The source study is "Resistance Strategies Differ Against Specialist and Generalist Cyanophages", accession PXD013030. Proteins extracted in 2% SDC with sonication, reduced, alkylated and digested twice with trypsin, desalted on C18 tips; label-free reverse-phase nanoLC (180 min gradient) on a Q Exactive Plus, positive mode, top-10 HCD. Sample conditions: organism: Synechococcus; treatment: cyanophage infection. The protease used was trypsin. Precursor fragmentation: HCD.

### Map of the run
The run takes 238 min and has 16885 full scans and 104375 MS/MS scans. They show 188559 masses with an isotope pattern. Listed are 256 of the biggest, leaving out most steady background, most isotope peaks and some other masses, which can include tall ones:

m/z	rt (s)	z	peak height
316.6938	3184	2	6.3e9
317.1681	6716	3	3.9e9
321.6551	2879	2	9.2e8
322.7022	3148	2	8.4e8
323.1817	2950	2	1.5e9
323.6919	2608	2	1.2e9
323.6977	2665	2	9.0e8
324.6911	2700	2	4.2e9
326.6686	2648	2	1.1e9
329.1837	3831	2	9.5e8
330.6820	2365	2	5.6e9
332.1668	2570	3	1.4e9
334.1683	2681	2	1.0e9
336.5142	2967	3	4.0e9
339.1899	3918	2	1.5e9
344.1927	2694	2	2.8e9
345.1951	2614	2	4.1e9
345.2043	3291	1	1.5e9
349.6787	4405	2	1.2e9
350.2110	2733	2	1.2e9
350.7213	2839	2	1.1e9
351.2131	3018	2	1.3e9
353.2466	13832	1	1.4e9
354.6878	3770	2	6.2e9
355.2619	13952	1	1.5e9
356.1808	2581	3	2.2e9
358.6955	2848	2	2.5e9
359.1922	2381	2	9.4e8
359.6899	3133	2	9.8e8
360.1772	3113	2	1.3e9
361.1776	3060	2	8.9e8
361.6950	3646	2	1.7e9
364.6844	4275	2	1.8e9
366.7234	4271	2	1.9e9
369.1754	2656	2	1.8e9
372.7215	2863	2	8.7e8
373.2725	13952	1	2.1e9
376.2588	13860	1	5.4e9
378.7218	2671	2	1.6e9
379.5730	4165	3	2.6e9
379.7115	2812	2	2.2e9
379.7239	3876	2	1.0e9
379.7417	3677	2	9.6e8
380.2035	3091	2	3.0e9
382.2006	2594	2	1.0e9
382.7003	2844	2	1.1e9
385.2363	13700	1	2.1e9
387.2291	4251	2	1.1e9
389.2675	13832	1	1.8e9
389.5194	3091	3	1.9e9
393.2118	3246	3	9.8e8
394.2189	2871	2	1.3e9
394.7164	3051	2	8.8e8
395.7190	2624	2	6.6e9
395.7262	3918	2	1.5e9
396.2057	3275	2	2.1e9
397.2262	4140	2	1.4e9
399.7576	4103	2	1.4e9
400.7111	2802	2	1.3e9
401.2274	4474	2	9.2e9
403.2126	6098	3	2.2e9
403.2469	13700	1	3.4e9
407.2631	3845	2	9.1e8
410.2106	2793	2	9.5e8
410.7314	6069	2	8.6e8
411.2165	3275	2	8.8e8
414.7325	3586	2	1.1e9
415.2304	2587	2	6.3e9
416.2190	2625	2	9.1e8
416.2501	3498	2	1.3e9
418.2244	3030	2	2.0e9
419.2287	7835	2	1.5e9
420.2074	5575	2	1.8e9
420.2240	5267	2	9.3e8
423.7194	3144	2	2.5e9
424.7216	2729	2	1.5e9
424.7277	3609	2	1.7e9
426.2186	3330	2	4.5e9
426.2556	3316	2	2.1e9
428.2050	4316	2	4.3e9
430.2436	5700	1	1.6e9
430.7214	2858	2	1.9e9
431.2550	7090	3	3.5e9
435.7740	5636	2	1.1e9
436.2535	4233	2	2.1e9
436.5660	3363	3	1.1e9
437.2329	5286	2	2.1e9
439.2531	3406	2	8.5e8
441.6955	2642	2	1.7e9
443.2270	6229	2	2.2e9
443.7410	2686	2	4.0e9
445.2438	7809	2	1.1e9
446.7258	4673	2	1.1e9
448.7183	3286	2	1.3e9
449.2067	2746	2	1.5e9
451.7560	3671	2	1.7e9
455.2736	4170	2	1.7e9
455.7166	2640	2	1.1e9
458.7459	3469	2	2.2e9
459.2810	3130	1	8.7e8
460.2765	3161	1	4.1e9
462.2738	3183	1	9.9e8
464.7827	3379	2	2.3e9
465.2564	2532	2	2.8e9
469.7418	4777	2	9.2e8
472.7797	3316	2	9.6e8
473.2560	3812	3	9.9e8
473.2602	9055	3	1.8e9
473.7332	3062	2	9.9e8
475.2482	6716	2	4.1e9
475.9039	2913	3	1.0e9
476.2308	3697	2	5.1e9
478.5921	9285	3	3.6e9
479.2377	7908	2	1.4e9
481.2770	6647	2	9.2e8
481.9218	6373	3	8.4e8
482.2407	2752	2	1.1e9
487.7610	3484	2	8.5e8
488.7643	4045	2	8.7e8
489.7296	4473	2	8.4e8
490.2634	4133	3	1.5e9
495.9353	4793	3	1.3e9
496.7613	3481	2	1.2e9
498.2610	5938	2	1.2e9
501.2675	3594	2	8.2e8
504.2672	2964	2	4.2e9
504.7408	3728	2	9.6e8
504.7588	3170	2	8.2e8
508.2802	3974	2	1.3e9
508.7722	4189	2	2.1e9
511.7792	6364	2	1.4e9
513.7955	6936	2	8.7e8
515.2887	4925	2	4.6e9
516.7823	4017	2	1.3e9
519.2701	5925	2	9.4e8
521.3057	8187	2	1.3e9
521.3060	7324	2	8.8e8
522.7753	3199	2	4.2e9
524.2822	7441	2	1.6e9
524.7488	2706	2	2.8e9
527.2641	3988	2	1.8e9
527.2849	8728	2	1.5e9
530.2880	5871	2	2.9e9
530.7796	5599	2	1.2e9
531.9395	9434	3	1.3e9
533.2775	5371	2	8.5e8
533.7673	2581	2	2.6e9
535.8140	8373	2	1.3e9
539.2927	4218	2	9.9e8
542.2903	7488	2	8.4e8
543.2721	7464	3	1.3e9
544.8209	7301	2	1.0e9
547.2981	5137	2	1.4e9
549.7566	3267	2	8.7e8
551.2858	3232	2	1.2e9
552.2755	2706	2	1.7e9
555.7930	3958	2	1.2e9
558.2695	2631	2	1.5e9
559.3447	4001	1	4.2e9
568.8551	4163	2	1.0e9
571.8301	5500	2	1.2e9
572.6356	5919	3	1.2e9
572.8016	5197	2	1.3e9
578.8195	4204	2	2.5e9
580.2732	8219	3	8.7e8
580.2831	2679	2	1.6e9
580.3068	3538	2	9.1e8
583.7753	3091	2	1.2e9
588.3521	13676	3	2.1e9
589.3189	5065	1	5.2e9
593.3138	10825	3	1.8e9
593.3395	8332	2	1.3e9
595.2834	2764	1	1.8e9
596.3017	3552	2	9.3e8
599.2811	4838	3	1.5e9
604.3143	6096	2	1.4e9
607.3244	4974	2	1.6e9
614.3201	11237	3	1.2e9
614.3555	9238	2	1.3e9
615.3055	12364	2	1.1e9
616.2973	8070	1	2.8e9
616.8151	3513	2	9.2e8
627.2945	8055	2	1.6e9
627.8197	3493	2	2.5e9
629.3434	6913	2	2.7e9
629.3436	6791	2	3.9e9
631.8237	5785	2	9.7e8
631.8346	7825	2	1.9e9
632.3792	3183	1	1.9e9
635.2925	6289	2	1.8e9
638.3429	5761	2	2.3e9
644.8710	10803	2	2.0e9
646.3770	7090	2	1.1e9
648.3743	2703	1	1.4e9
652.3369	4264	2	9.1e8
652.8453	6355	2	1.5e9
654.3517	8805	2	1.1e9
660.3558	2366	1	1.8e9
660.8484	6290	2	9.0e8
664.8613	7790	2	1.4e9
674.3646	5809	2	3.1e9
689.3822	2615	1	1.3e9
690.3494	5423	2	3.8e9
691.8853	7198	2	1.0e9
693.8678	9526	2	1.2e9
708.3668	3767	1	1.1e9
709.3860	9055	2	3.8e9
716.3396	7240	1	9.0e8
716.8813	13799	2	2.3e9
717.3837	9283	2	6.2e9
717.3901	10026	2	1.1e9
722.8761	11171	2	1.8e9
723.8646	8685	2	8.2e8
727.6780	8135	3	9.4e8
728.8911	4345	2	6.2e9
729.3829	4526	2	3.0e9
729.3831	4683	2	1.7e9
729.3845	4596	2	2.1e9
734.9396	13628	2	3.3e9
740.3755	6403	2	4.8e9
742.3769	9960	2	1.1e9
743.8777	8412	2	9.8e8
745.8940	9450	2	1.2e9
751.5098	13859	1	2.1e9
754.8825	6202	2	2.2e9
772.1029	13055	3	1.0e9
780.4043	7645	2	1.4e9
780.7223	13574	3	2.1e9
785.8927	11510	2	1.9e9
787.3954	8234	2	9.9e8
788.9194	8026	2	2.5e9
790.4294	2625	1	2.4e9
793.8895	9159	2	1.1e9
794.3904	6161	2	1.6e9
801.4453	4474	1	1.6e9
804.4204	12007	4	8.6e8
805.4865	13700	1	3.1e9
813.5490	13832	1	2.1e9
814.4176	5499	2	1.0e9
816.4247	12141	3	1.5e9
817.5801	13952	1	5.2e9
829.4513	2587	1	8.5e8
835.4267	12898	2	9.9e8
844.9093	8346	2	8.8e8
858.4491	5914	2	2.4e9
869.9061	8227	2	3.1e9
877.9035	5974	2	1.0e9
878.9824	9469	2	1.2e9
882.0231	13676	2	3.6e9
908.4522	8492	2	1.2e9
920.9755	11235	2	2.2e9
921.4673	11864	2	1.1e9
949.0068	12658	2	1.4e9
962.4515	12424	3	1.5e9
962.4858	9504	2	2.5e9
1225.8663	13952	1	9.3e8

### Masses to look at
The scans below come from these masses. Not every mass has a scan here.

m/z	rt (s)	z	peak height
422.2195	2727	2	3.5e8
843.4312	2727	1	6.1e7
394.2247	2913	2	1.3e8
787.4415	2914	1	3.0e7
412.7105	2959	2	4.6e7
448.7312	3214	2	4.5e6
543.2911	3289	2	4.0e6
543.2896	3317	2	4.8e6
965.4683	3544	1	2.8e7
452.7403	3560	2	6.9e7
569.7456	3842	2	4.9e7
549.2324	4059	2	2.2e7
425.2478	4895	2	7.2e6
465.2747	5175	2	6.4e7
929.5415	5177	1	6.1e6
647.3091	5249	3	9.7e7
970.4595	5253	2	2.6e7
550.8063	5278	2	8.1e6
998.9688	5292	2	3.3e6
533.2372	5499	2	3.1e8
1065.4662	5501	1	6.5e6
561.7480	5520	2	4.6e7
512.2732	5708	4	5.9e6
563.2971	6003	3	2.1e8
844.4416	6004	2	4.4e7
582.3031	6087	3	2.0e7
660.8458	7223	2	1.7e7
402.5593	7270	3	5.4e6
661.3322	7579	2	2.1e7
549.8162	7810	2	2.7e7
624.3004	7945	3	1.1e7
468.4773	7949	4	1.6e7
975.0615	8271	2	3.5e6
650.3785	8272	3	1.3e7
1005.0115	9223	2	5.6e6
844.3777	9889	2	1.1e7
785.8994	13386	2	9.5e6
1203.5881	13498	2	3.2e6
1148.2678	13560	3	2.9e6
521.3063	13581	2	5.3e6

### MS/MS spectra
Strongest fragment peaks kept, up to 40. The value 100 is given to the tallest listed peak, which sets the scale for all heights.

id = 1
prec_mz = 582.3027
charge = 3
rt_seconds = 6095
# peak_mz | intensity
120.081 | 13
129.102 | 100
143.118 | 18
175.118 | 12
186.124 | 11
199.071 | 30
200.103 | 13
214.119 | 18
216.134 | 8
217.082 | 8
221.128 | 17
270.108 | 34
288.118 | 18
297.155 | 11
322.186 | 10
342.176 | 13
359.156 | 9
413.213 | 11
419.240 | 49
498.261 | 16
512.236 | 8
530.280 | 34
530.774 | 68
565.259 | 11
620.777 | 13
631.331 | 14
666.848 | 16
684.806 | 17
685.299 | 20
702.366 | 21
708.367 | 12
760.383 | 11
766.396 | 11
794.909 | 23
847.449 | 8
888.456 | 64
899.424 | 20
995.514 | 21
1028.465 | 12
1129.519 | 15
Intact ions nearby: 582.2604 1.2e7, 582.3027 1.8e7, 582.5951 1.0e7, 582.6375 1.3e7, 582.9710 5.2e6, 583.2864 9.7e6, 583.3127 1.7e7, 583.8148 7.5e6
Plausible peptides:
  (+57.02)-VGQAAASSKPGSIDPFR (confidence 85%)
  something unlisted (confidence 15%)
Ion assignments:
* 175.118 = y1
* 322.186 = y2
* 419.240 = y3
* 888.456 = y8
* 631.331 = y12^2
* 666.848 = y13^2
* 702.366 = y14^2
* 766.396 = y15^2
* 794.909 = y16^2
* 214.119 = b2
* 342.176 = b3
* 413.213 = b4
* 129.102 = a1
* 186.124 = a2
* 200.103 = int QA
* 216.134 = int SK
* 120.081 = imm. F

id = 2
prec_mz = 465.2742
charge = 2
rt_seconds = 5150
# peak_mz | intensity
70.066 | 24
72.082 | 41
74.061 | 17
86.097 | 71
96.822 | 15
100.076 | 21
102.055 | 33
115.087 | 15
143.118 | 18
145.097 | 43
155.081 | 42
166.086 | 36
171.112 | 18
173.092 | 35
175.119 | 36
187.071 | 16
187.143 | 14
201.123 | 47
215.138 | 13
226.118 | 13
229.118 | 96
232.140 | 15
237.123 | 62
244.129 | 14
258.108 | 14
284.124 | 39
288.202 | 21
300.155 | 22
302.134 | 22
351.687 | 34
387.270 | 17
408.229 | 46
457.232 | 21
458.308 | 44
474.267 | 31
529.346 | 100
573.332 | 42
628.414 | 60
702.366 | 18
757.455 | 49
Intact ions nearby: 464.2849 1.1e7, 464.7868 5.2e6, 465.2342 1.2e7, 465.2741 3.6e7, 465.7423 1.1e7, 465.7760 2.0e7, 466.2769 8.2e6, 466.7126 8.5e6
Plausible peptides:
  ATEVAAVLR (confidence 99%)
Ion assignments:
* 175.119 = y1
* 288.202 = y2
* 387.270 = y3
* 458.308 = y4
* 529.346 = y5
* 628.414 = y6
* 757.455 = y7
* 173.092 = b2
* 302.134 = b3
* 155.081 = b2-H2O
* 284.124 = b3-H2O
* 145.097 = a2
* 143.118 = int VA-CO
* 171.112 = int VA
* 201.123 = int EV-CO
* 229.118 = int EV
* 300.155 = int EVA
* 72.082 = imm. V
* 74.061 = imm. T
* 86.097 = imm. L/I
* 102.055 = imm. E

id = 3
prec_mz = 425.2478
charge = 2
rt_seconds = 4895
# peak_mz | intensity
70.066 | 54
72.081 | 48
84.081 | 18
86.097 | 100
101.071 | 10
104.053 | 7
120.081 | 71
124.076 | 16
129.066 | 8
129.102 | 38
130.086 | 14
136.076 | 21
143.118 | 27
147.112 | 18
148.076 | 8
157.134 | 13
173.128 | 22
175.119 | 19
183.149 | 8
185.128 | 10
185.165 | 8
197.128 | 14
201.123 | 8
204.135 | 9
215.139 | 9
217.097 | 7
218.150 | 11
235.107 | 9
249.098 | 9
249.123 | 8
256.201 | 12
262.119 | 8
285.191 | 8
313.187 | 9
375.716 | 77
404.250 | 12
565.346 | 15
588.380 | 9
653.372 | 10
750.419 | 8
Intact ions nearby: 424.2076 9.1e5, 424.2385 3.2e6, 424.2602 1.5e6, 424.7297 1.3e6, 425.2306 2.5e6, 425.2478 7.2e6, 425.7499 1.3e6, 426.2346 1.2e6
Plausible peptides:
  FNAISVAK (confidence 70%)
  something unlisted (confidence 30%)
Ion assignments:
* 147.112 = y1
* 218.150 = y2
* 404.250 = y4
* 262.119 = b2
* 129.102 = y1-H2O
* 130.086 = y1-NH3
* 201.123 = y2-NH3
* 72.081 = imm. V
* 84.081 = imm. K-NH3
* 86.097 = imm. L/I
* 120.081 = imm. F

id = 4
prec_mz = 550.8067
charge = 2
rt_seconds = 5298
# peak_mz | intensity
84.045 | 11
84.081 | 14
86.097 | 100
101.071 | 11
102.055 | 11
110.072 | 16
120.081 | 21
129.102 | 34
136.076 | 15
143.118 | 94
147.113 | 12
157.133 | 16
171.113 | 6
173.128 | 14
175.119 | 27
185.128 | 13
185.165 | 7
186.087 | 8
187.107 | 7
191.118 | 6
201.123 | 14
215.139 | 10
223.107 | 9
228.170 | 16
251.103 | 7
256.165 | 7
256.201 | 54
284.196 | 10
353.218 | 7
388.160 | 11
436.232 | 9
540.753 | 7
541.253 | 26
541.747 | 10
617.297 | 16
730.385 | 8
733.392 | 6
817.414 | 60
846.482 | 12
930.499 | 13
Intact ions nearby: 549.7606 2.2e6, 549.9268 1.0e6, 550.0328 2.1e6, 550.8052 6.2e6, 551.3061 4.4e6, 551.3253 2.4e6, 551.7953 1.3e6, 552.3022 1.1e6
Plausible peptides:
  (+57.02)-ILSLGEQQR (confidence 85%)
  something unlisted (confidence 15%)
Ion assignments:
* 175.119 = y1
* 617.297 = y5
* 730.385 = y6
* 817.414 = y7
* 930.499 = y8
* 171.113 = b1
* 284.196 = b2
* 353.218 = b3-H2O
* 143.118 = a1
* 256.201 = a2
* 173.128 = int LS-CO
* 201.123 = int LS
* 84.045 = imm. E-H2O
* 86.097 = imm. L/I
* 101.071 = imm. Q
* 102.055 = imm. E

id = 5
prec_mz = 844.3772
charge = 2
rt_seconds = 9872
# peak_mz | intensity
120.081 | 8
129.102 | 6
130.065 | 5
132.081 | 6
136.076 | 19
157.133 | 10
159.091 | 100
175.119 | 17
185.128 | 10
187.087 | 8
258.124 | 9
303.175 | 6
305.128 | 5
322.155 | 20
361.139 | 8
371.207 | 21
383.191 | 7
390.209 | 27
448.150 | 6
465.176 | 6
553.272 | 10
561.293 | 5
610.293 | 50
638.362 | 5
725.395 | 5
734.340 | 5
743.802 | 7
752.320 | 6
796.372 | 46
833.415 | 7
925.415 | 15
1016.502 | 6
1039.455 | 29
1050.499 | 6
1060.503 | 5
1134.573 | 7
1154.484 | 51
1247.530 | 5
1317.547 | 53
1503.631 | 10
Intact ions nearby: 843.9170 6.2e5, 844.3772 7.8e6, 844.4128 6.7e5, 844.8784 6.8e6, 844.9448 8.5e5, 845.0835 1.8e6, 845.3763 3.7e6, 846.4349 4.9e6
Plausible peptides:
  LAWYDNEWGYSQR (confidence 99%)
Ion assignments:
* 175.119 = y1
* 303.175 = y2
* 390.209 = y3
* 553.272 = y4
* 610.293 = y5
* 796.372 = y6
* 925.415 = y7
* 1039.455 = y8
* 1154.484 = y9
* 1317.547 = y10
* 1503.631 = y11
* 752.320 = y11^2
* 185.128 = b2
* 371.207 = b3
* 743.802 = y11-NH3^2
* 157.133 = a2
* 258.124 = int AW
* 465.176 = int WYD
* 136.076 = imm. Y
* 159.091 = imm. W

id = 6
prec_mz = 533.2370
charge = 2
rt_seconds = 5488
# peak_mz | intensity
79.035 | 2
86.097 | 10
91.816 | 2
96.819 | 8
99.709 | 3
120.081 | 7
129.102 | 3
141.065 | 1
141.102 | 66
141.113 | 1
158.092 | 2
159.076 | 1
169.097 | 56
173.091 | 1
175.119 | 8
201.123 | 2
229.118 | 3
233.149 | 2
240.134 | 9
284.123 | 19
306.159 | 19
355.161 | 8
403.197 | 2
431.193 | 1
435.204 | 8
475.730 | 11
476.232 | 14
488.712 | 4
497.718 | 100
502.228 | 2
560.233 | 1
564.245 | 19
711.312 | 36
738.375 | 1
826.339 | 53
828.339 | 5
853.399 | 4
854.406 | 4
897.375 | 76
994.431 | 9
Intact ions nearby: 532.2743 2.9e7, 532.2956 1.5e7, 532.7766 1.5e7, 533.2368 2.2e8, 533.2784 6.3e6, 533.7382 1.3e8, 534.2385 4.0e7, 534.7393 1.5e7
Plausible peptides:
  APADFEEMR (confidence 99%)
Ion assignments:
* 175.119 = y1
* 306.159 = y2
* 435.204 = y3
* 564.245 = y4
* 711.312 = y5
* 826.339 = y6
* 897.375 = y7
* 994.431 = y8
* 497.718 = y8^2
* 169.097 = b2
* 240.134 = b3
* 355.161 = b4
* 502.228 = b5
* 158.092 = y1-NH3
* 488.712 = y8-H2O^2
* 141.102 = a2
* 284.123 = int PAD
* 431.193 = int PADF
* 560.233 = int PADFE
* 120.081 = imm. F

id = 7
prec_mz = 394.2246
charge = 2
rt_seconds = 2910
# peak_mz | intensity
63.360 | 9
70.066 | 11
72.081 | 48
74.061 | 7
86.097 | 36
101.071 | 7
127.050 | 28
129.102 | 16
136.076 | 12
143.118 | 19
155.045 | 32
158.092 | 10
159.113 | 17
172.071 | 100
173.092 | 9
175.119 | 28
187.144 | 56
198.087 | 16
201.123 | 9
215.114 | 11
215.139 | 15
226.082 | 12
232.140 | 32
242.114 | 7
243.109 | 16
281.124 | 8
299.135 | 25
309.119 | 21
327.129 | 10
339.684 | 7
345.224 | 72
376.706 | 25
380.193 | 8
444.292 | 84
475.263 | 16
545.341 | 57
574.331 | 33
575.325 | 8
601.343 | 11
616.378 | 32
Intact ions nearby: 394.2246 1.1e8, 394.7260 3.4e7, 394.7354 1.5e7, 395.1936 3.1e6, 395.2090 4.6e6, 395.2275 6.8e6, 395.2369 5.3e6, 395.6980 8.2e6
Plausible peptides:
  GNATVIGR (confidence 99%)
Ion assignments:
* 175.119 = y1
* 232.140 = y2
* 345.224 = y3
* 444.292 = y4
* 545.341 = y5
* 616.378 = y6
* 172.071 = b2
* 243.109 = b3
* 158.092 = y1-NH3
* 155.045 = b2-NH3
* 226.082 = b3-NH3
* 327.129 = b4-NH3
* 215.114 = a3
* 173.092 = int AT
* 201.123 = int TV
* 72.081 = imm. V
* 74.061 = imm. T
* 86.097 = imm. L/I

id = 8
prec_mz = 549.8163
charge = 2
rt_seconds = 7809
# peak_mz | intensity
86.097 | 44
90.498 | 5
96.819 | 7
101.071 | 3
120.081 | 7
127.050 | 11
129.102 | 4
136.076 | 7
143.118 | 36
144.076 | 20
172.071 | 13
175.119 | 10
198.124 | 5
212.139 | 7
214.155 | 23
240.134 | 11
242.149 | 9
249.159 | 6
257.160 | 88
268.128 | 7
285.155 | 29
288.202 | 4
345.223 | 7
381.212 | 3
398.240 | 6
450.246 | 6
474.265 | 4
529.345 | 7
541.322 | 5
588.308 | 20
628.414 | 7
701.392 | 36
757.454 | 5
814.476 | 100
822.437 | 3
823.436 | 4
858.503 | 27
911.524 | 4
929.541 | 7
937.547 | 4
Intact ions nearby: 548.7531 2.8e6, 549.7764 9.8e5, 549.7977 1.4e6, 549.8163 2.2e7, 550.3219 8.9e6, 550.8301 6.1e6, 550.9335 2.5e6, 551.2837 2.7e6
Plausible peptides:
  (+57.02)-NILLNEGLR (confidence 80%)
  something unlisted (confidence 20%)
Ion assignments:
* 175.119 = y1
* 288.202 = y2
* 345.223 = y3
* 474.265 = y4
* 588.308 = y5
* 701.392 = y6
* 814.476 = y7
* 172.071 = b1
* 285.155 = b2
* 398.240 = b3
* 268.128 = b2-NH3
* 381.212 = b3-NH3
* 144.076 = a1
* 257.160 = a2
* 86.097 = imm. L/I

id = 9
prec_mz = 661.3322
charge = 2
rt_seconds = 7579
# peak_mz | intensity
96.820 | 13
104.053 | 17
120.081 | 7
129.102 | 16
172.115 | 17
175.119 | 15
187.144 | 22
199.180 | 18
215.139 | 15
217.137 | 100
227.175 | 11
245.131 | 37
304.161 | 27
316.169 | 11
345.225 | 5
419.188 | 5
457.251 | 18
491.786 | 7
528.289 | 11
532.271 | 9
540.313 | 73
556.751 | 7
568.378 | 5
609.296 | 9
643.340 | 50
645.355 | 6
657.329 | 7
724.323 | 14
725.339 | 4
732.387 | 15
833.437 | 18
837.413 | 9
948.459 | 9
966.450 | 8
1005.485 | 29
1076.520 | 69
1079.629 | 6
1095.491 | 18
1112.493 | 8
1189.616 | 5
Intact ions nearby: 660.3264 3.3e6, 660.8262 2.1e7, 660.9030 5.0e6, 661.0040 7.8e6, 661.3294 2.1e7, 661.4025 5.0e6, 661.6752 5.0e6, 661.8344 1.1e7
Plausible peptides:
  LLEELN(+0.98)SSPYR (confidence 90%)
Ion assignments:
* 175.119 = y1
* 609.296 = y5
* 724.323 = y6
* 837.413 = y7
* 966.450 = y8
* 1095.491 = y9
* 227.175 = b2
* 199.180 = a2

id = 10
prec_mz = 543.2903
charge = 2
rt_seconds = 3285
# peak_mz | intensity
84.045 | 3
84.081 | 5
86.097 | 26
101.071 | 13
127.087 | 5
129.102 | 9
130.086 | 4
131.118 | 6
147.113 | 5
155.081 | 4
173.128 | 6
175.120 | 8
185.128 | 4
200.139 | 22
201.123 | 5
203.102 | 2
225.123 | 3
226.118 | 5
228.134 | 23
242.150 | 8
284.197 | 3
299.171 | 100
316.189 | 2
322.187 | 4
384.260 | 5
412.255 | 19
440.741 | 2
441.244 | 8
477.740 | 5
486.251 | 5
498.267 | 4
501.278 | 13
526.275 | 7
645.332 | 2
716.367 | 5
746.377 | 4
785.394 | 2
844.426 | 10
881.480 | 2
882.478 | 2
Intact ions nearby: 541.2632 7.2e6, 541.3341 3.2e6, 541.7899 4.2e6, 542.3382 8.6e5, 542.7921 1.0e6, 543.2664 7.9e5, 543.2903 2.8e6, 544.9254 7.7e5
Plausible peptides:
  LQQANLQN(+0.98)R (confidence 25%)
  LQQAN(+0.98)LQNR (confidence 20%)
  LQQANLQ(+0.98)NR (confidence 10%)
  something unlisted (confidence 45%)
Ion assignments (best match):
* 175.120 = y1
* 645.332 = y5
* 716.367 = y6
* 844.426 = y7
* 242.150 = b2
* 441.244 = b4
* 225.123 = b2-NH3
* 84.045 = imm. Q-NH3
* 86.097 = imm. L/I
* 101.071 = imm. Q

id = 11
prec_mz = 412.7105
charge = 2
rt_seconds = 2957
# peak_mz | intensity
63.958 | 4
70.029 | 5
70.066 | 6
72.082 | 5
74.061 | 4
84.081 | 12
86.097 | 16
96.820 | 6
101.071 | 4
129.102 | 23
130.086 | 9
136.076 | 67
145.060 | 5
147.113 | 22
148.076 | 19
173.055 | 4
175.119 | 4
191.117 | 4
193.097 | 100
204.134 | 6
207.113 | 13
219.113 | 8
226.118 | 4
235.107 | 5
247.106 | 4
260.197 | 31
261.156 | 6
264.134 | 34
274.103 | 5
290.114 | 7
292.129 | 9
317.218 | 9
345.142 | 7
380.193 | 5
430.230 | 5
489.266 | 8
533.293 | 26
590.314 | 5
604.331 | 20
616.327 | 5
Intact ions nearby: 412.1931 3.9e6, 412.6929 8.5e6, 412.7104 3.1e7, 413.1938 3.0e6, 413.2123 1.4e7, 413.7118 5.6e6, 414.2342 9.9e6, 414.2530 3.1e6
Plausible peptides:
  (+57.02)-YAGTDIK (confidence 55%)
  something unlisted (confidence 45%)
Ion assignments:
* 147.113 = y1
* 260.197 = y2
* 533.293 = y5
* 604.331 = y6
* 292.129 = b2
* 129.102 = y1-H2O
* 130.086 = y1-NH3
* 193.097 = a1
* 264.134 = a2
* 274.103 = int GTD
* 345.142 = int AGTD
* 74.061 = imm. T
* 84.081 = imm. K-NH3
* 86.097 = imm. L/I
* 136.076 = imm. Y

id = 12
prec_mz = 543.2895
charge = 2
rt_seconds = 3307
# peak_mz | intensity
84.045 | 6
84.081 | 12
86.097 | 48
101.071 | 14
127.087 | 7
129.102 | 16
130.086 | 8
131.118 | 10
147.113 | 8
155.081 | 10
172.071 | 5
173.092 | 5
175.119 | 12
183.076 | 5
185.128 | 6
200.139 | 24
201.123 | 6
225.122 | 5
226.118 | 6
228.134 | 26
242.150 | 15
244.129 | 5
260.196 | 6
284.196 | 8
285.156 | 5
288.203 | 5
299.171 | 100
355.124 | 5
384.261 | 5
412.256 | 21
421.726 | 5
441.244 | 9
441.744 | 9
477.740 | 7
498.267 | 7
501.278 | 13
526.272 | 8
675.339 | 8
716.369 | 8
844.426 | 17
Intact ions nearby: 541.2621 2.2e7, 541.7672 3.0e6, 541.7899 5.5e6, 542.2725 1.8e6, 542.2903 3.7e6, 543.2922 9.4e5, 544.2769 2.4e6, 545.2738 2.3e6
Plausible peptides:
  LQQANLQN(+0.98)R (confidence 40%)
  LQQAN(+0.98)LQNR (confidence 40%)
  LQQANLQ(+0.98)NR (confidence 20%)
Ion assignments (best match):
* 175.119 = y1
* 716.369 = y6
* 844.426 = y7
* 242.150 = b2
* 441.244 = b4
* 225.122 = b2-NH3
* 299.171 = int ANL
* 84.045 = imm. Q-NH3
* 86.097 = imm. L/I
* 101.071 = imm. Q

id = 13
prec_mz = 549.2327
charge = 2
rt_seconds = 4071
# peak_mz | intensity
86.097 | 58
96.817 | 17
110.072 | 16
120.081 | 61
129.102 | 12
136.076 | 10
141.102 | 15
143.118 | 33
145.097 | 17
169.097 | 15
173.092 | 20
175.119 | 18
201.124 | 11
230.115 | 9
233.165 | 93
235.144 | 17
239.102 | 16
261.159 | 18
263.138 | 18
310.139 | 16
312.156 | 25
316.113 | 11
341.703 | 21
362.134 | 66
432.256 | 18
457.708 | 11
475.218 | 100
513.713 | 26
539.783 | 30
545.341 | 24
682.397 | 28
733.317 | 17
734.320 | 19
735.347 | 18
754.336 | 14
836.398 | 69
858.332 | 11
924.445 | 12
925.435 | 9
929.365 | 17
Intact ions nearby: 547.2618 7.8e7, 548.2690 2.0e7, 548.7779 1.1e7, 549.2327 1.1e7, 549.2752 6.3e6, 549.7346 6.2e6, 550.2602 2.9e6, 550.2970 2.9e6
Against scan 6, this peptide measures about 31.99 Da heavier. Shared peaks include that scan's b2 and y1. Moved by the same mass, divided by the ion's charge: scan 6's y6 to 858.332, y7 to 929.365, y8^2 to 513.713.
Plausible peptides:
  APADFEEM(+31.99)R (confidence 70%)
  something unlisted (confidence 30%)
Ion assignments:
* 175.119 = y1
* 858.332 = y6
* 929.365 = y7
* 513.713 = y8^2
* 169.097 = b2
* 141.102 = a2
* 120.081 = imm. F

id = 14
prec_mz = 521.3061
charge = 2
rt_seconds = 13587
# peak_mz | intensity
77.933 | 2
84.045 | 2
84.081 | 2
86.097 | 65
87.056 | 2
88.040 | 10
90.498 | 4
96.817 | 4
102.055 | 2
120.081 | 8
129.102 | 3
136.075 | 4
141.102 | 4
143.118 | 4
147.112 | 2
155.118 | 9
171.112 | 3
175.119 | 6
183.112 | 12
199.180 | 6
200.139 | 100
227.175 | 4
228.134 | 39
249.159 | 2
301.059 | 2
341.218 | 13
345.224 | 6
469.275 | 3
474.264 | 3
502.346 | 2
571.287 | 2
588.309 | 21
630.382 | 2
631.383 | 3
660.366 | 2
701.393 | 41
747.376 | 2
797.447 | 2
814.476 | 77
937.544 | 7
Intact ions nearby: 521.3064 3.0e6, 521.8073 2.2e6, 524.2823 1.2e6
Plausible peptides:
  NILLNEGLR (confidence 99%)
Ion assignments:
* 175.119 = y1
* 345.224 = y3
* 474.264 = y4
* 588.309 = y5
* 701.393 = y6
* 814.476 = y7
* 228.134 = b2
* 341.218 = b3
* 571.287 = y5-NH3
* 797.447 = y7-NH3
* 87.056 = a1
* 200.139 = a2
* 143.118 = int GL-CO
* 171.112 = int GL
* 199.180 = int IL-CO
* 227.175 = int IL
* 84.045 = imm. E-H2O
* 86.097 = imm. L/I
* 102.055 = imm. E

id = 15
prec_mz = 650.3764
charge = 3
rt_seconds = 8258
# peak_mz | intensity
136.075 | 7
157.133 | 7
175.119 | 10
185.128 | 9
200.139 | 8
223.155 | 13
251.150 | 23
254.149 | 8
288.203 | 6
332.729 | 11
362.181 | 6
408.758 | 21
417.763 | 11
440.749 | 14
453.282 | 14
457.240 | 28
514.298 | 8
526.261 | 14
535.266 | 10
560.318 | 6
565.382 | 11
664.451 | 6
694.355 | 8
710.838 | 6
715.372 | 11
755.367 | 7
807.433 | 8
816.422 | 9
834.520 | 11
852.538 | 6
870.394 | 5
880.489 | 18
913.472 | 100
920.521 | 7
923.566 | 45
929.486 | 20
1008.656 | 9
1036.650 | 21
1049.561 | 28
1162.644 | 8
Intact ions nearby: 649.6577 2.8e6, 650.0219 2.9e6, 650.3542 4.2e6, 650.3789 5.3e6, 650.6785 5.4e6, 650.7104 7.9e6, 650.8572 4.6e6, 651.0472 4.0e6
Plausible peptides:
  RPIVVVSTAIPTSNPELR (confidence 99%)
Ion assignments:
* 175.119 = y1
* 288.203 = y2
* 514.298 = y4
* 715.372 = y6
* 816.422 = y7
* 913.472 = y8
* 457.240 = y8^2
* 565.382 = b5
* 664.451 = b6
* 332.729 = b6^2
* 852.538 = b8
* 923.566 = b9
* 1036.650 = b10
* 834.520 = b8-H2O
* 417.763 = b8-H2O^2
* 453.282 = b9-H2O^2
* 1008.656 = a10
* 157.133 = int AI-CO
* 185.128 = int AI

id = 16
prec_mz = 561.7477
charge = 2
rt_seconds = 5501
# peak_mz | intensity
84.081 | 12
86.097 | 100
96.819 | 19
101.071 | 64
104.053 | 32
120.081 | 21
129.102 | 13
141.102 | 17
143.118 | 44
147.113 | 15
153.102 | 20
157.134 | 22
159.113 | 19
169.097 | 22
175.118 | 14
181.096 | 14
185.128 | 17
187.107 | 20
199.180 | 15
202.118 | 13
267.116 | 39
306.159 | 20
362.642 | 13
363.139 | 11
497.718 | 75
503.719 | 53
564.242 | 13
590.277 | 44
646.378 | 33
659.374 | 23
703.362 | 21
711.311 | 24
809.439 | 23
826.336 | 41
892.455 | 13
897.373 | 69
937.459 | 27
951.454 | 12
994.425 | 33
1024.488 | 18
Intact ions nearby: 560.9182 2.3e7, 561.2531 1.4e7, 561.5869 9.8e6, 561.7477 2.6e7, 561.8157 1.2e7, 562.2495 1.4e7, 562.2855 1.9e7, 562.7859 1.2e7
Against scan 6, the neutral mass is about 57.02 Da heavier. The peaks in common include scan 6's y1, y2, y4, y5, y6, y7, y8 and y8^2.
Plausible peptides:
  (+57.02)-APADFEEMR (confidence 85%)
  something unlisted (confidence 15%)
Ion assignments:
* 175.118 = y1
* 306.159 = y2
* 564.242 = y4
* 711.311 = y5
* 826.336 = y6
* 897.373 = y7
* 994.425 = y8
* 497.718 = y8^2
* 101.071 = a1
* 104.053 = imm. M
* 120.081 = imm. F

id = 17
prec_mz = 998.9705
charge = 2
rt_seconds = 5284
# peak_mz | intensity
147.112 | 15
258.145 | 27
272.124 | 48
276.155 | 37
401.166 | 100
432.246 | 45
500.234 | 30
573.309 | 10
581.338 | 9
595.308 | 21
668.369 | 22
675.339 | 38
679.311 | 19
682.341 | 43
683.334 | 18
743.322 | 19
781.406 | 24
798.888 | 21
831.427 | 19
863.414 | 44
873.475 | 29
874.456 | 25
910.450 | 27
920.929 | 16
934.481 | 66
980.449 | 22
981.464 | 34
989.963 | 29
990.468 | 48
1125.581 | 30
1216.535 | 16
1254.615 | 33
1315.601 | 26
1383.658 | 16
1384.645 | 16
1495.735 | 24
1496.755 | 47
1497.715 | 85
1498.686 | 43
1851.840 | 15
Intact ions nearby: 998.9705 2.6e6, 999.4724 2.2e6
Plausible peptides:
  (+57.02)-VDEVNEESKEVSYGVEK (confidence 80%)
  something unlisted (confidence 20%)
Ion assignments:
* 147.112 = y1
* 276.155 = y2
* 432.246 = y4
* 595.308 = y5
* 682.341 = y6
* 781.406 = y7
* 910.450 = y8
* 1125.581 = y10
* 1254.615 = y11
* 1383.658 = y12
* 1497.715 = y13
* 798.888 = y14^2
* 863.414 = y15^2
* 920.929 = y16^2
* 272.124 = b2
* 401.166 = b3
* 500.234 = b4
* 743.322 = b6
* 1216.535 = b10
* 1315.601 = b11
* 258.145 = y2-H2O
* 683.334 = y12-H2O^2
* 989.963 = prec-H2O^2
* 990.468 = prec-NH3^2

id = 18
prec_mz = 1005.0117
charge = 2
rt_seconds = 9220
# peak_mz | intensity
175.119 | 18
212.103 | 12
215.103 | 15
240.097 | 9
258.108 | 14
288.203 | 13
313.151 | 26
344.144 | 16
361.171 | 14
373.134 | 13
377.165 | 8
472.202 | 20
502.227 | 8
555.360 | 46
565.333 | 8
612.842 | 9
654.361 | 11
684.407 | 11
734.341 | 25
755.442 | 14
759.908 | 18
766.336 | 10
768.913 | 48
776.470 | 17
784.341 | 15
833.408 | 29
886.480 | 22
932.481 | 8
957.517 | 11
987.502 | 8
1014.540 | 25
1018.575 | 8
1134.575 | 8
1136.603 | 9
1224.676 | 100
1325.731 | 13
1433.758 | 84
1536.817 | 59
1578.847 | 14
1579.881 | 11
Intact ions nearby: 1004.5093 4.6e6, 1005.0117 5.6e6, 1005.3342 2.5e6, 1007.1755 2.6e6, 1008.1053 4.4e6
Plausible peptides:
  VDEQPNTPLGAMAEPAVIR selected as M+1 (confidence 99%)
Ion assignments:
* 175.119 = y1
* 288.203 = y2
* 555.360 = y5
* 684.407 = y6
* 755.442 = y7
* 886.480 = y8
* 957.517 = y9
* 1014.540 = y10
* 1224.676 = y12
* 612.842 = y12^2
* 1325.731 = y13
* 1536.817 = y15
* 768.913 = y15^2
* 215.103 = b2
* 344.144 = b3
* 472.202 = b4
* 784.341 = b7
* 654.361 = y13-H2O^2
* 759.908 = y15-H2O^2
* 766.336 = b7-H2O
* 212.103 = int PN
* 240.097 = int EQ-H2O
* 258.108 = int EQ
* 313.151 = int PNT
* 373.134 = int DEQ

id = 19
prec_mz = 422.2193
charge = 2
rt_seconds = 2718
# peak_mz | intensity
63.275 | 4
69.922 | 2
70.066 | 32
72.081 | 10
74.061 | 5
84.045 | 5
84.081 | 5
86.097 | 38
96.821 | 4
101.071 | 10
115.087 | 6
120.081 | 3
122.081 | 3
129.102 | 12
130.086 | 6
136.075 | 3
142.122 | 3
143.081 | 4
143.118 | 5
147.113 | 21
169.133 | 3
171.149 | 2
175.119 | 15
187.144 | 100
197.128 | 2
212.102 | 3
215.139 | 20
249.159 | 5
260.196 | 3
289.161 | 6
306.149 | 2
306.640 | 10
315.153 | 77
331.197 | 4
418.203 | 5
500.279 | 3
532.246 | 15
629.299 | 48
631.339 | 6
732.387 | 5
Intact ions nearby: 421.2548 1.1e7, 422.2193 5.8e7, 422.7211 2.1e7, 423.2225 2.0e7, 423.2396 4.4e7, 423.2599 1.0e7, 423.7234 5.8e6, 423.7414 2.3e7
Plausible peptides:
  TLPNENR (confidence 99%)
Ion assignments:
* 175.119 = y1
* 289.161 = y2
* 418.203 = y3
* 532.246 = y4
* 629.299 = y5
* 315.153 = y5^2
* 215.139 = b2
* 306.149 = y5-H2O^2
* 306.640 = y5-NH3^2
* 197.128 = b2-H2O
* 74.061 = a1
* 187.144 = a2
* 212.102 = int PN
* 70.066 = imm. P
* 84.045 = imm. E-H2O
* 86.097 = imm. L/I

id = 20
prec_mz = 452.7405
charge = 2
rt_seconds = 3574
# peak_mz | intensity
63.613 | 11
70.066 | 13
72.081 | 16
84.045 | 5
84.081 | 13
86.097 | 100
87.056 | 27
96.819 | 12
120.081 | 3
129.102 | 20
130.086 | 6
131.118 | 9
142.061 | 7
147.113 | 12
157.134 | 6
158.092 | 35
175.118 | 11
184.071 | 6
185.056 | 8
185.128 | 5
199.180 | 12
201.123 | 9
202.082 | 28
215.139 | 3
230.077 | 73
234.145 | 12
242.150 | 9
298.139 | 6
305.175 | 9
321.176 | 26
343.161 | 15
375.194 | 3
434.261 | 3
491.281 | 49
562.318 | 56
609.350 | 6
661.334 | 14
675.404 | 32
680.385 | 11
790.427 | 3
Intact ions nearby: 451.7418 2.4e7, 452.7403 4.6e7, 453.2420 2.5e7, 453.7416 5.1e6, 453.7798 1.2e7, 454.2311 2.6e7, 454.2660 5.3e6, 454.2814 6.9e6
Plausible peptides:
  (+57.02)-GDLAGISSK (confidence 85%)
  something unlisted (confidence 15%)
Ion assignments:
* 147.113 = y1
* 234.145 = y2
* 321.176 = y3
* 434.261 = y4
* 491.281 = y5
* 562.318 = y6
* 675.404 = y7
* 790.427 = y8
* 230.077 = b2
* 343.161 = b3
* 129.102 = y1-H2O
* 130.086 = y1-NH3
* 87.056 = a1
* 202.082 = a2
* 157.134 = int LA-CO
* 185.128 = int LA
* 201.123 = int IS
* 242.150 = int LAG
* 84.081 = imm. K-NH3
* 86.097 = imm. L/I

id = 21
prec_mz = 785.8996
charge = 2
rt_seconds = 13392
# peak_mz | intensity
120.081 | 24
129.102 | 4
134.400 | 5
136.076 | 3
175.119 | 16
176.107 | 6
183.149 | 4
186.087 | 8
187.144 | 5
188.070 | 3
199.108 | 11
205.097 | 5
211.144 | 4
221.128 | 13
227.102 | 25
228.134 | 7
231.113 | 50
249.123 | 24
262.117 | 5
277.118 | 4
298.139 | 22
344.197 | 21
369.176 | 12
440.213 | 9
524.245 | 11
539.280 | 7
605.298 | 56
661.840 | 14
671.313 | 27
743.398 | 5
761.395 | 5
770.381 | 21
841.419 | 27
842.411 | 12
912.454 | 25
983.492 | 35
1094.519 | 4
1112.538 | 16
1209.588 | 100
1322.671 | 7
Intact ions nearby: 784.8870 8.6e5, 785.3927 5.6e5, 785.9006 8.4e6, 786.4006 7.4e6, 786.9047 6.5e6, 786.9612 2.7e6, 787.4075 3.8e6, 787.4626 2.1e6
Plausible peptides:
  FTLPEAAAVFSFDR (confidence 99%)
Ion assignments:
* 175.119 = y1
* 524.245 = y4
* 671.313 = y5
* 770.381 = y6
* 841.419 = y7
* 912.454 = y8
* 983.492 = y9
* 1112.538 = y10
* 1209.588 = y11
* 605.298 = y11^2
* 1322.671 = y12
* 661.840 = y12^2
* 249.123 = b2
* 1094.519 = y10-H2O
* 231.113 = b2-H2O
* 344.197 = b3-H2O
* 221.128 = a2
* 183.149 = int LP-CO
* 199.108 = int PE-CO
* 211.144 = int LP
* 227.102 = int PE
* 298.139 = int PEA
* 369.176 = int PEAA
* 440.213 = int PEAAA
* 539.280 = int PEAAAV
* 120.081 = imm. F

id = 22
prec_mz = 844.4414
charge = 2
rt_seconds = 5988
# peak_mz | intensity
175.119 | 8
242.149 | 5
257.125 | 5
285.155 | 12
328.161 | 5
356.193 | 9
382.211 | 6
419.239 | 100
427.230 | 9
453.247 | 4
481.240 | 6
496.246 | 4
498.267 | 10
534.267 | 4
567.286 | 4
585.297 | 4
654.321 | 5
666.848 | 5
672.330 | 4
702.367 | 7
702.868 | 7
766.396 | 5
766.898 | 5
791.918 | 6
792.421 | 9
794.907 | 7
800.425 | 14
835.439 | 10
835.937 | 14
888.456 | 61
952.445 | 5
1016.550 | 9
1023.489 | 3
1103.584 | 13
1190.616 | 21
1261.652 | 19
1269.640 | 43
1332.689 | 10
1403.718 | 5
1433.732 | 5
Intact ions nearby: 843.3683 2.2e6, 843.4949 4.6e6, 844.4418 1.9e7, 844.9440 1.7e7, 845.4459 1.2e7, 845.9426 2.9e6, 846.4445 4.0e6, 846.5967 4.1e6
Compared with scan 1, the neutral mass is about 57.02 Da lighter. The peaks in common include scan 1's y1, y3, y8, y13^2, y14^2, y15^2 and y16^2. Moved by the same mass: that scan's b3 to 285.155, b4 to 356.193.
Plausible peptides:
  VGQAAASSKPGSIDPFR (confidence 99%)
Ion assignments:
* 175.119 = y1
* 419.239 = y3
* 534.267 = y4
* 888.456 = y8
* 1016.550 = y9
* 1103.584 = y10
* 1190.616 = y11
* 1261.652 = y12
* 1332.689 = y13
* 666.848 = y13^2
* 1403.718 = y14
* 702.367 = y14^2
* 766.396 = y15^2
* 794.907 = y16^2
* 285.155 = b3
* 356.193 = b4
* 427.230 = b5
* 498.267 = b6
* 585.297 = b7
* 672.330 = b8
* 800.425 = b9
* 1269.640 = b14
* 481.240 = b6-NH3
* 567.286 = b7-H2O
* 654.321 = b8-H2O
* 835.439 = prec-H2O^2
* 257.125 = int GQA
* 328.161 = int GQAA
* 702.868 = y14^2 13C
* 766.898 = y15^2 13C
* 835.937 = prec-H2O^2 13C

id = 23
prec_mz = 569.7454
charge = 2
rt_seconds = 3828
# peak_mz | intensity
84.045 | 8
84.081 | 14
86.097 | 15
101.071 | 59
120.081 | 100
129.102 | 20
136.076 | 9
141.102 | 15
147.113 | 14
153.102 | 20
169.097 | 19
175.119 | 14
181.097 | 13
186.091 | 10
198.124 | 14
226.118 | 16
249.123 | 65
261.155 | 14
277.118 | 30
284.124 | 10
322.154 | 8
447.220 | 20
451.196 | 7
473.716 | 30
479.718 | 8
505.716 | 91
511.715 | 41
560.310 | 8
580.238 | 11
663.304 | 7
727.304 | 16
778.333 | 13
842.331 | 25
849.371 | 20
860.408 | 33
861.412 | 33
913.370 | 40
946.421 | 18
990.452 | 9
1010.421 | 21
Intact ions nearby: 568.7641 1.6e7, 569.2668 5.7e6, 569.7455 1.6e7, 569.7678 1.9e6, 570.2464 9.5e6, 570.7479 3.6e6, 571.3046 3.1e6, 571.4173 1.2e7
Compared with scan 16, the neutral mass is about 16.00 Da heavier. Recurring here: scan 16's y1. Moved by the same mass: scan 16's y2 to 322.154, y4 to 580.238, y5 to 727.304, y6 to 842.331, y7 to 913.370.
Plausible peptides:
  (+57.02)-APADFEEM(+15.99)R (confidence 80%)
  something unlisted (confidence 20%)
Ion assignments:
* 175.119 = y1
* 322.154 = y2
* 451.196 = y3
* 580.238 = y4
* 727.304 = y5
* 842.331 = y6
* 913.370 = y7
* 1010.421 = y8
* 505.716 = y8^2
* 226.118 = b2
* 663.304 = y5-CH4SO
* 778.333 = y6-CH4SO
* 849.371 = y7-CH4SO
* 946.421 = y8-CH4SO
* 473.716 = y8-CH4SO^2
* 101.071 = a1
* 198.124 = a2
* 141.102 = int PA-CO
* 169.097 = int PA
* 249.123 = int FE-CO
* 277.118 = int FE
* 284.124 = int PAD
* 84.045 = imm. E-H2O
* 120.081 = imm. F

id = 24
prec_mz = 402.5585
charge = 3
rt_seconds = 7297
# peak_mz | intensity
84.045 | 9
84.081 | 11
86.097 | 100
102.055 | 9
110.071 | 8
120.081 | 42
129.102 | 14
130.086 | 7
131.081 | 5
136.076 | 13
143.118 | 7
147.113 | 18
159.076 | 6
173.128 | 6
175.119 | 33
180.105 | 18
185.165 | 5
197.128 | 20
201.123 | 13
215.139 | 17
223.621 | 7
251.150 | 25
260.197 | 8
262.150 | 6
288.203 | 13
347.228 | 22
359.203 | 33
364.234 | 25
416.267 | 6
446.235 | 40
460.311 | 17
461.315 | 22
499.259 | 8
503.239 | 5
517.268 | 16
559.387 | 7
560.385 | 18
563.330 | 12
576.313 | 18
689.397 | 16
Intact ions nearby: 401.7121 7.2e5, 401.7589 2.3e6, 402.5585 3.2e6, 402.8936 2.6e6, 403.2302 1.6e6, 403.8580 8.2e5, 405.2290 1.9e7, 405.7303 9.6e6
Plausible peptides:
  IHLPDLASPSR (confidence 99%)
Ion assignments:
* 175.119 = y1
* 262.150 = y2
* 359.203 = y3
* 180.105 = y3^2
* 446.235 = y4
* 223.621 = y4^2
* 517.268 = y5
* 251.150 = b2
* 364.234 = b3
* 576.313 = b5
* 689.397 = b6
* 499.259 = y5-H2O
* 131.081 = int AS-CO
* 159.076 = int AS
* 86.097 = imm. L/I
* 110.071 = imm. H

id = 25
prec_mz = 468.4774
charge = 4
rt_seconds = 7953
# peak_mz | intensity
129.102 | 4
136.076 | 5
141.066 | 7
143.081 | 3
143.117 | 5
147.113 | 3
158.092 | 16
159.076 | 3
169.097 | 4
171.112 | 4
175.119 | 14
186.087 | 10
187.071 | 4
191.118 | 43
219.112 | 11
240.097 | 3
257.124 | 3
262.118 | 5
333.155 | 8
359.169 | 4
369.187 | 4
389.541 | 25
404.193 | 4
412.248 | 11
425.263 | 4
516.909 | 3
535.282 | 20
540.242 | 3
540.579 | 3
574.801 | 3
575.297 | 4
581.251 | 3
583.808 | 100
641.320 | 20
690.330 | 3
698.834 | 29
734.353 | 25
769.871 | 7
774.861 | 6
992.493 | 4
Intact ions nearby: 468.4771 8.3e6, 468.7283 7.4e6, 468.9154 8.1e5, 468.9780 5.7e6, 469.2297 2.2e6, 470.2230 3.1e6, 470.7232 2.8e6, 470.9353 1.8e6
Plausible peptides:
  AFNAADDPMDRLEIHR (confidence 99%)
Ion assignments:
* 175.119 = y1
* 425.263 = y3
* 412.248 = y6^2
* 535.282 = y8^2
* 583.808 = y9^2
* 389.541 = y9^3
* 641.320 = y10^2
* 698.834 = y11^2
* 734.353 = y12^2
* 769.871 = y13^2
* 219.112 = b2
* 333.155 = b3
* 404.193 = b4
* 158.092 = y1-NH3
* 574.801 = y9-H2O^2
* 575.297 = y9-NH3^2
* 191.118 = a2
* 143.081 = int AA
* 159.076 = int AD-CO
* 186.087 = int NA
* 187.071 = int AD
* 257.124 = int NAA
* 262.118 = int FN

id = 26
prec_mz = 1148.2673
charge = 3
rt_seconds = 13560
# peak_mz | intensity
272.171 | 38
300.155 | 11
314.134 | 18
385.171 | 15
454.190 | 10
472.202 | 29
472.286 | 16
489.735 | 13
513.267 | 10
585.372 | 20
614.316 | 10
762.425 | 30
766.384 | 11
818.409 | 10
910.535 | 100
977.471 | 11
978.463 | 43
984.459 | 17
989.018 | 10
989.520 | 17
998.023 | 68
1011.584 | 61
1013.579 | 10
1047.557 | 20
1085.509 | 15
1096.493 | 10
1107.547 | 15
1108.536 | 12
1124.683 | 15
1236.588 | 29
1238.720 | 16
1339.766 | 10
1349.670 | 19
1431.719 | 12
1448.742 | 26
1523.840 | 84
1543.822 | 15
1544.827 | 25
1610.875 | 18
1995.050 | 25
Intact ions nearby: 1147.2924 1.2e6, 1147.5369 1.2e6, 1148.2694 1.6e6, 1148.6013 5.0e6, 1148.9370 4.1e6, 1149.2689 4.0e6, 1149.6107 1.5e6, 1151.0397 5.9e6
Plausible peptides:
  LQALDNYFAAEIVPTDASPSTNLTPEVLSLPR (confidence 90%)
Ion assignments:
* 272.171 = y2
* 472.286 = y4
* 585.372 = y5
* 910.535 = y8
* 1011.584 = y9
* 1238.720 = y11
* 1339.766 = y12
* 1523.840 = y14
* 762.425 = y14^2
* 1610.875 = y15
* 1995.050 = y19
* 998.023 = y19^2
* 1047.557 = y20^2
* 818.409 = b7
* 1107.547 = b10
* 1236.588 = b11
* 1349.670 = b12
* 1448.742 = b13
* 989.018 = y19-H2O^2
* 989.520 = y19-NH3^2
* 1431.719 = b13-NH3
* 300.155 = int ALD
* 314.134 = int PTD
* 385.171 = int PTDA
* 472.202 = int PTDAS
* 513.267 = int PSTNL
* 614.316 = int PSTNLT

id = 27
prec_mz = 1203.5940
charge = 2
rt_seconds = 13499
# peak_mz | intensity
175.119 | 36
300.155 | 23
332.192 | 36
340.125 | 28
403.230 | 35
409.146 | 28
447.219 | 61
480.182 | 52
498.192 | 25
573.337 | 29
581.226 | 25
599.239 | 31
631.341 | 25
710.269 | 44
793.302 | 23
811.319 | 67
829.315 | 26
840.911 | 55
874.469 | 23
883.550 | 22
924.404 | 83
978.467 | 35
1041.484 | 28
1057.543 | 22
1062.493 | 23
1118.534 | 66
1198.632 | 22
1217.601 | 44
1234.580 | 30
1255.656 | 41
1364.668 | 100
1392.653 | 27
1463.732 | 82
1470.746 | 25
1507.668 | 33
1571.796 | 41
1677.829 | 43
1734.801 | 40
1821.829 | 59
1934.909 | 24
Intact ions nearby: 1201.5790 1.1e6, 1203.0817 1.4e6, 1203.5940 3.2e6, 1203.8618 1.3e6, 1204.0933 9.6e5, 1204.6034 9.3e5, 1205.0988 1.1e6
Plausible peptides:
  TSVALLSGGLDSATAAAMALEEGDR (confidence 90%)
Ion assignments:
* 175.119 = y1
* 1062.493 = y10
* 1234.580 = y12
* 1392.653 = y14
* 1507.668 = y15
* 1734.801 = y18
* 1821.829 = y19
* 1934.909 = y20
* 1255.656 = b14-H2O

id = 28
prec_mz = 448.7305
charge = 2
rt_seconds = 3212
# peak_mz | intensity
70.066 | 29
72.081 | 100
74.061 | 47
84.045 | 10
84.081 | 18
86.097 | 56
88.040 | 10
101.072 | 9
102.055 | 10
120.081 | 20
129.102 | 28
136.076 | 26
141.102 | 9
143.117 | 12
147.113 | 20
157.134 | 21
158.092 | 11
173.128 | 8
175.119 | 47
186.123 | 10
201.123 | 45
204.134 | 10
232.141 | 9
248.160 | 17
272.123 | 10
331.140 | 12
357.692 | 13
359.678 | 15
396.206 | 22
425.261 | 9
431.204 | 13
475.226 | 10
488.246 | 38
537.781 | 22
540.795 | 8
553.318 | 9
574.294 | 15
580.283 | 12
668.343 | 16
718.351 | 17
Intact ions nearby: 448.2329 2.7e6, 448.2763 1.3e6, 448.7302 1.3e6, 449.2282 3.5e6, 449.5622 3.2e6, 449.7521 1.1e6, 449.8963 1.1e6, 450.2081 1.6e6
Plausible peptides:
  DLDQHLR (confidence 75%)
  something unlisted (confidence 25%)
Ion assignments:
* 175.119 = y1
* 425.261 = y3
* 553.318 = y4
* 668.343 = y5
* 158.092 = y1-NH3
* 88.040 = a1
* 201.123 = a2
* 84.045 = imm. Q-NH3
* 86.097 = imm. L/I
* 101.072 = imm. Q

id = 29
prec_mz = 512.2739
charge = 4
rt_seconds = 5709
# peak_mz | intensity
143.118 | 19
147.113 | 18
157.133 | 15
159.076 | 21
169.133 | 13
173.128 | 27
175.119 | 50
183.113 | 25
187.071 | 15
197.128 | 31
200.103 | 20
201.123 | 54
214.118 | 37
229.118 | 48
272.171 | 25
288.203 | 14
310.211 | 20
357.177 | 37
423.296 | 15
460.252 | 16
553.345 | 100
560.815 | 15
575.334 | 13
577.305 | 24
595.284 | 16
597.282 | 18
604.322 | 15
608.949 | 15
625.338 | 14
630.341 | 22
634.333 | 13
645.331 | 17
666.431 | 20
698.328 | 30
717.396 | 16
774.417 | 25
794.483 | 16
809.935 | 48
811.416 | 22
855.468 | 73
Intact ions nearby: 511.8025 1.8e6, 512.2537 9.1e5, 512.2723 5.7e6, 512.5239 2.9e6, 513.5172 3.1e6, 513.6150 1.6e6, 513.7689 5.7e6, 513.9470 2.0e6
Plausible peptides:
  LDAQANAIEHKPLNENLR (confidence 99%)
Ion assignments:
* 175.119 = y1
* 288.203 = y2
* 645.331 = y5
* 855.468 = y7
* 560.815 = y9^2
* 625.338 = y10^2
* 717.396 = y12^2
* 774.417 = y13^2
* 809.935 = y14^2
* 229.118 = b2
* 595.284 = b6-H2O
* 201.123 = a2
* 357.177 = int LNE

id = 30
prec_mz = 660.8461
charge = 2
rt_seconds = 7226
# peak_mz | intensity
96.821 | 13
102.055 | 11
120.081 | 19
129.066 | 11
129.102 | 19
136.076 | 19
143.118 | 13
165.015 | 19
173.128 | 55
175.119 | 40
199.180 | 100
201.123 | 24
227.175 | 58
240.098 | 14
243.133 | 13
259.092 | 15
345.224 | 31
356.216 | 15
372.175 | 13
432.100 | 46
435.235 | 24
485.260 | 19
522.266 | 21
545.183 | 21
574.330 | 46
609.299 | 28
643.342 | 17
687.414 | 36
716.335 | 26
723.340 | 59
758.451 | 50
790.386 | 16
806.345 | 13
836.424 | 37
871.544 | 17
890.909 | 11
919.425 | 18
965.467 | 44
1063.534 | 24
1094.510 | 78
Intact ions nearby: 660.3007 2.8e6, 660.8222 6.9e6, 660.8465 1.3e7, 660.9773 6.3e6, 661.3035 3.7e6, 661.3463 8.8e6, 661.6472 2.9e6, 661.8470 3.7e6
Compared with scan 9, this peptide measures about 0.97 Da lighter. Shared peaks include scan 9's b2, y1 and y5. Moved by the same mass: that scan's y6 to 723.340, y7 to 836.424, y8 to 965.467, y9 to 1094.510.
Plausible peptides:
  LLEELNSSPYR (confidence 99%)
Ion assignments:
* 175.119 = y1
* 435.235 = y3
* 522.266 = y4
* 609.299 = y5
* 723.340 = y6
* 836.424 = y7
* 965.467 = y8
* 1094.510 = y9
* 227.175 = b2
* 356.216 = b3
* 485.260 = b4
* 199.180 = a2
* 243.133 = int LE
* 259.092 = int EE
* 372.175 = int LEE
* 102.055 = imm. E
* 136.076 = imm. Y

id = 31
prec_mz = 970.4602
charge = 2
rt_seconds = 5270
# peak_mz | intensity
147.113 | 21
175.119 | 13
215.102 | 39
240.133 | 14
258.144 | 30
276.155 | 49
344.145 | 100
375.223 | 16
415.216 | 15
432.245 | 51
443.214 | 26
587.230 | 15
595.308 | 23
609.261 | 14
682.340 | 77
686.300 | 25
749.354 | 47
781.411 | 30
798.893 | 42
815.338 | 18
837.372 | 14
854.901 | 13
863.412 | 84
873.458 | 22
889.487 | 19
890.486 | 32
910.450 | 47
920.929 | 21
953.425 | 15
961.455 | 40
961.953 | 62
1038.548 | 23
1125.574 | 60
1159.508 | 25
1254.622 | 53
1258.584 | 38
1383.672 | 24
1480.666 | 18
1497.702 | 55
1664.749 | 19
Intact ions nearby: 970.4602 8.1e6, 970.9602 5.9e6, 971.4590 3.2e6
Plausible peptides:
  VDEVNEESKEVSYGVEK (confidence 99%)
Ion assignments:
* 147.113 = y1
* 276.155 = y2
* 375.223 = y3
* 432.245 = y4
* 595.308 = y5
* 682.340 = y6
* 781.411 = y7
* 910.450 = y8
* 1038.548 = y9
* 1125.574 = y10
* 1254.622 = y11
* 1383.672 = y12
* 1497.702 = y13
* 749.354 = y13^2
* 798.893 = y14^2
* 863.412 = y15^2
* 920.929 = y16^2
* 215.102 = b2
* 344.145 = b3
* 443.214 = b4
* 686.300 = b6
* 815.338 = b7
* 1159.508 = b10
* 1258.584 = b11
* 1664.749 = b15
* 258.144 = y2-H2O
* 415.216 = y4-NH3
* 1480.666 = y13-NH3
* 854.901 = y15-NH3^2
* 961.455 = prec-H2O^2
* 961.953 = prec-NH3^2

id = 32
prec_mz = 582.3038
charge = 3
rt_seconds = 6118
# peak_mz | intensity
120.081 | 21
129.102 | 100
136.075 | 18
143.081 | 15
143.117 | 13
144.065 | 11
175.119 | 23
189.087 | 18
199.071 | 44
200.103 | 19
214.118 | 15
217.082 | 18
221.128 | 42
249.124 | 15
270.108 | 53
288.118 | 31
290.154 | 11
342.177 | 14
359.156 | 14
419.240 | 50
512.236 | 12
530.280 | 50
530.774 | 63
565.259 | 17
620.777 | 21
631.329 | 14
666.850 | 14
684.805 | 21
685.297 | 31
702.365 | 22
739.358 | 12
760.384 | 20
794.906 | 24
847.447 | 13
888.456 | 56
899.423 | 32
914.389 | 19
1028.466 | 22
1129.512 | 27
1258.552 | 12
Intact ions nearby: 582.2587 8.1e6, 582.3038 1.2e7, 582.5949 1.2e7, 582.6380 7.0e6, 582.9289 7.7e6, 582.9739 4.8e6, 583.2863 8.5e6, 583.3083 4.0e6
The same precursor as scan 1 and at about the same time. Recurring here: that scan's b3, y1, y3, y8, y12^2, y13^2, y14^2 and y16^2.
Plausible peptides:
  (+57.02)-VGQAAASSKPGSIDPFR (confidence 85%)
  something unlisted (confidence 15%)
Ion assignments:
* 175.119 = y1
* 419.240 = y3
* 888.456 = y8
* 631.329 = y12^2
* 666.850 = y13^2
* 702.365 = y14^2
* 794.906 = y16^2
* 214.118 = b2
* 342.177 = b3
* 129.102 = a1
* 120.081 = imm. F

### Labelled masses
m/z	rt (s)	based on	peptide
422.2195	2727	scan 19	TLPNENR
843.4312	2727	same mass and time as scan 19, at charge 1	TLPNENR
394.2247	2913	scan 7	GNATVIGR
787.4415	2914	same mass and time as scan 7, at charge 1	GNATVIGR
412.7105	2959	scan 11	(+57.02)-YAGTDIK (uncertain)
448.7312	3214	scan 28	DLDQHLR (uncertain)
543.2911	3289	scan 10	LQQANLQN(+0.98)R (only a guess)
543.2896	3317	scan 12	LQQANLQN(+0.98)R (site uncertain)
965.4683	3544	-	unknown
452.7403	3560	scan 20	(+57.02)-GDLAGISSK
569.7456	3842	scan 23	(+57.02)-APADFEEM(+15.99)R (uncertain)
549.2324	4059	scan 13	APADFEEM(+31.99)R (uncertain)
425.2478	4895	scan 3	FNAISVAK (uncertain)
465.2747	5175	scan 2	ATEVAAVLR
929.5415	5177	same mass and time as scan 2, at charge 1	ATEVAAVLR
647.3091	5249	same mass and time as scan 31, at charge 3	VDEVNEESKEVSYGVEK
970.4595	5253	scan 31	VDEVNEESKEVSYGVEK
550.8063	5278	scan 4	(+57.02)-ILSLGEQQR
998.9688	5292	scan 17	(+57.02)-VDEVNEESKEVSYGVEK (uncertain)
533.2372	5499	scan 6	APADFEEMR
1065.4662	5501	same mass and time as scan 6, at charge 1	APADFEEMR
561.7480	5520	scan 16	(+57.02)-APADFEEMR
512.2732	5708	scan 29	LDAQANAIEHKPLNENLR
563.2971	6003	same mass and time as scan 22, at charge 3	VGQAAASSKPGSIDPFR
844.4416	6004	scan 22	VGQAAASSKPGSIDPFR
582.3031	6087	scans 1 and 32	(+57.02)-VGQAAASSKPGSIDPFR
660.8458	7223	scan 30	LLEELNSSPYR
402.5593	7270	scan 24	IHLPDLASPSR
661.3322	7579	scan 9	LLEELN(+0.98)SSPYR
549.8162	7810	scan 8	(+57.02)-NILLNEGLR (uncertain)
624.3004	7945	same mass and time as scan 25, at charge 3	AFNAADDPMDRLEIHR
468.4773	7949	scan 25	AFNAADDPMDRLEIHR
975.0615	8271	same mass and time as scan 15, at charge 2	RPIVVVSTAIPTSNPELR
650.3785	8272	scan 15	RPIVVVSTAIPTSNPELR
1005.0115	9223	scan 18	VDEQPNTPLGAMAEPAVIR selected as M+1
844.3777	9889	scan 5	LAWYDNEWGYSQR
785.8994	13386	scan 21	FTLPEAAAVFSFDR
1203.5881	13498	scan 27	TSVALLSGGLDSATAAAMALEEGDR
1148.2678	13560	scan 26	LQALDNYFAAEIVPTDASPSTNLTPEVLSLPR
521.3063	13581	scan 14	NILLNEGLR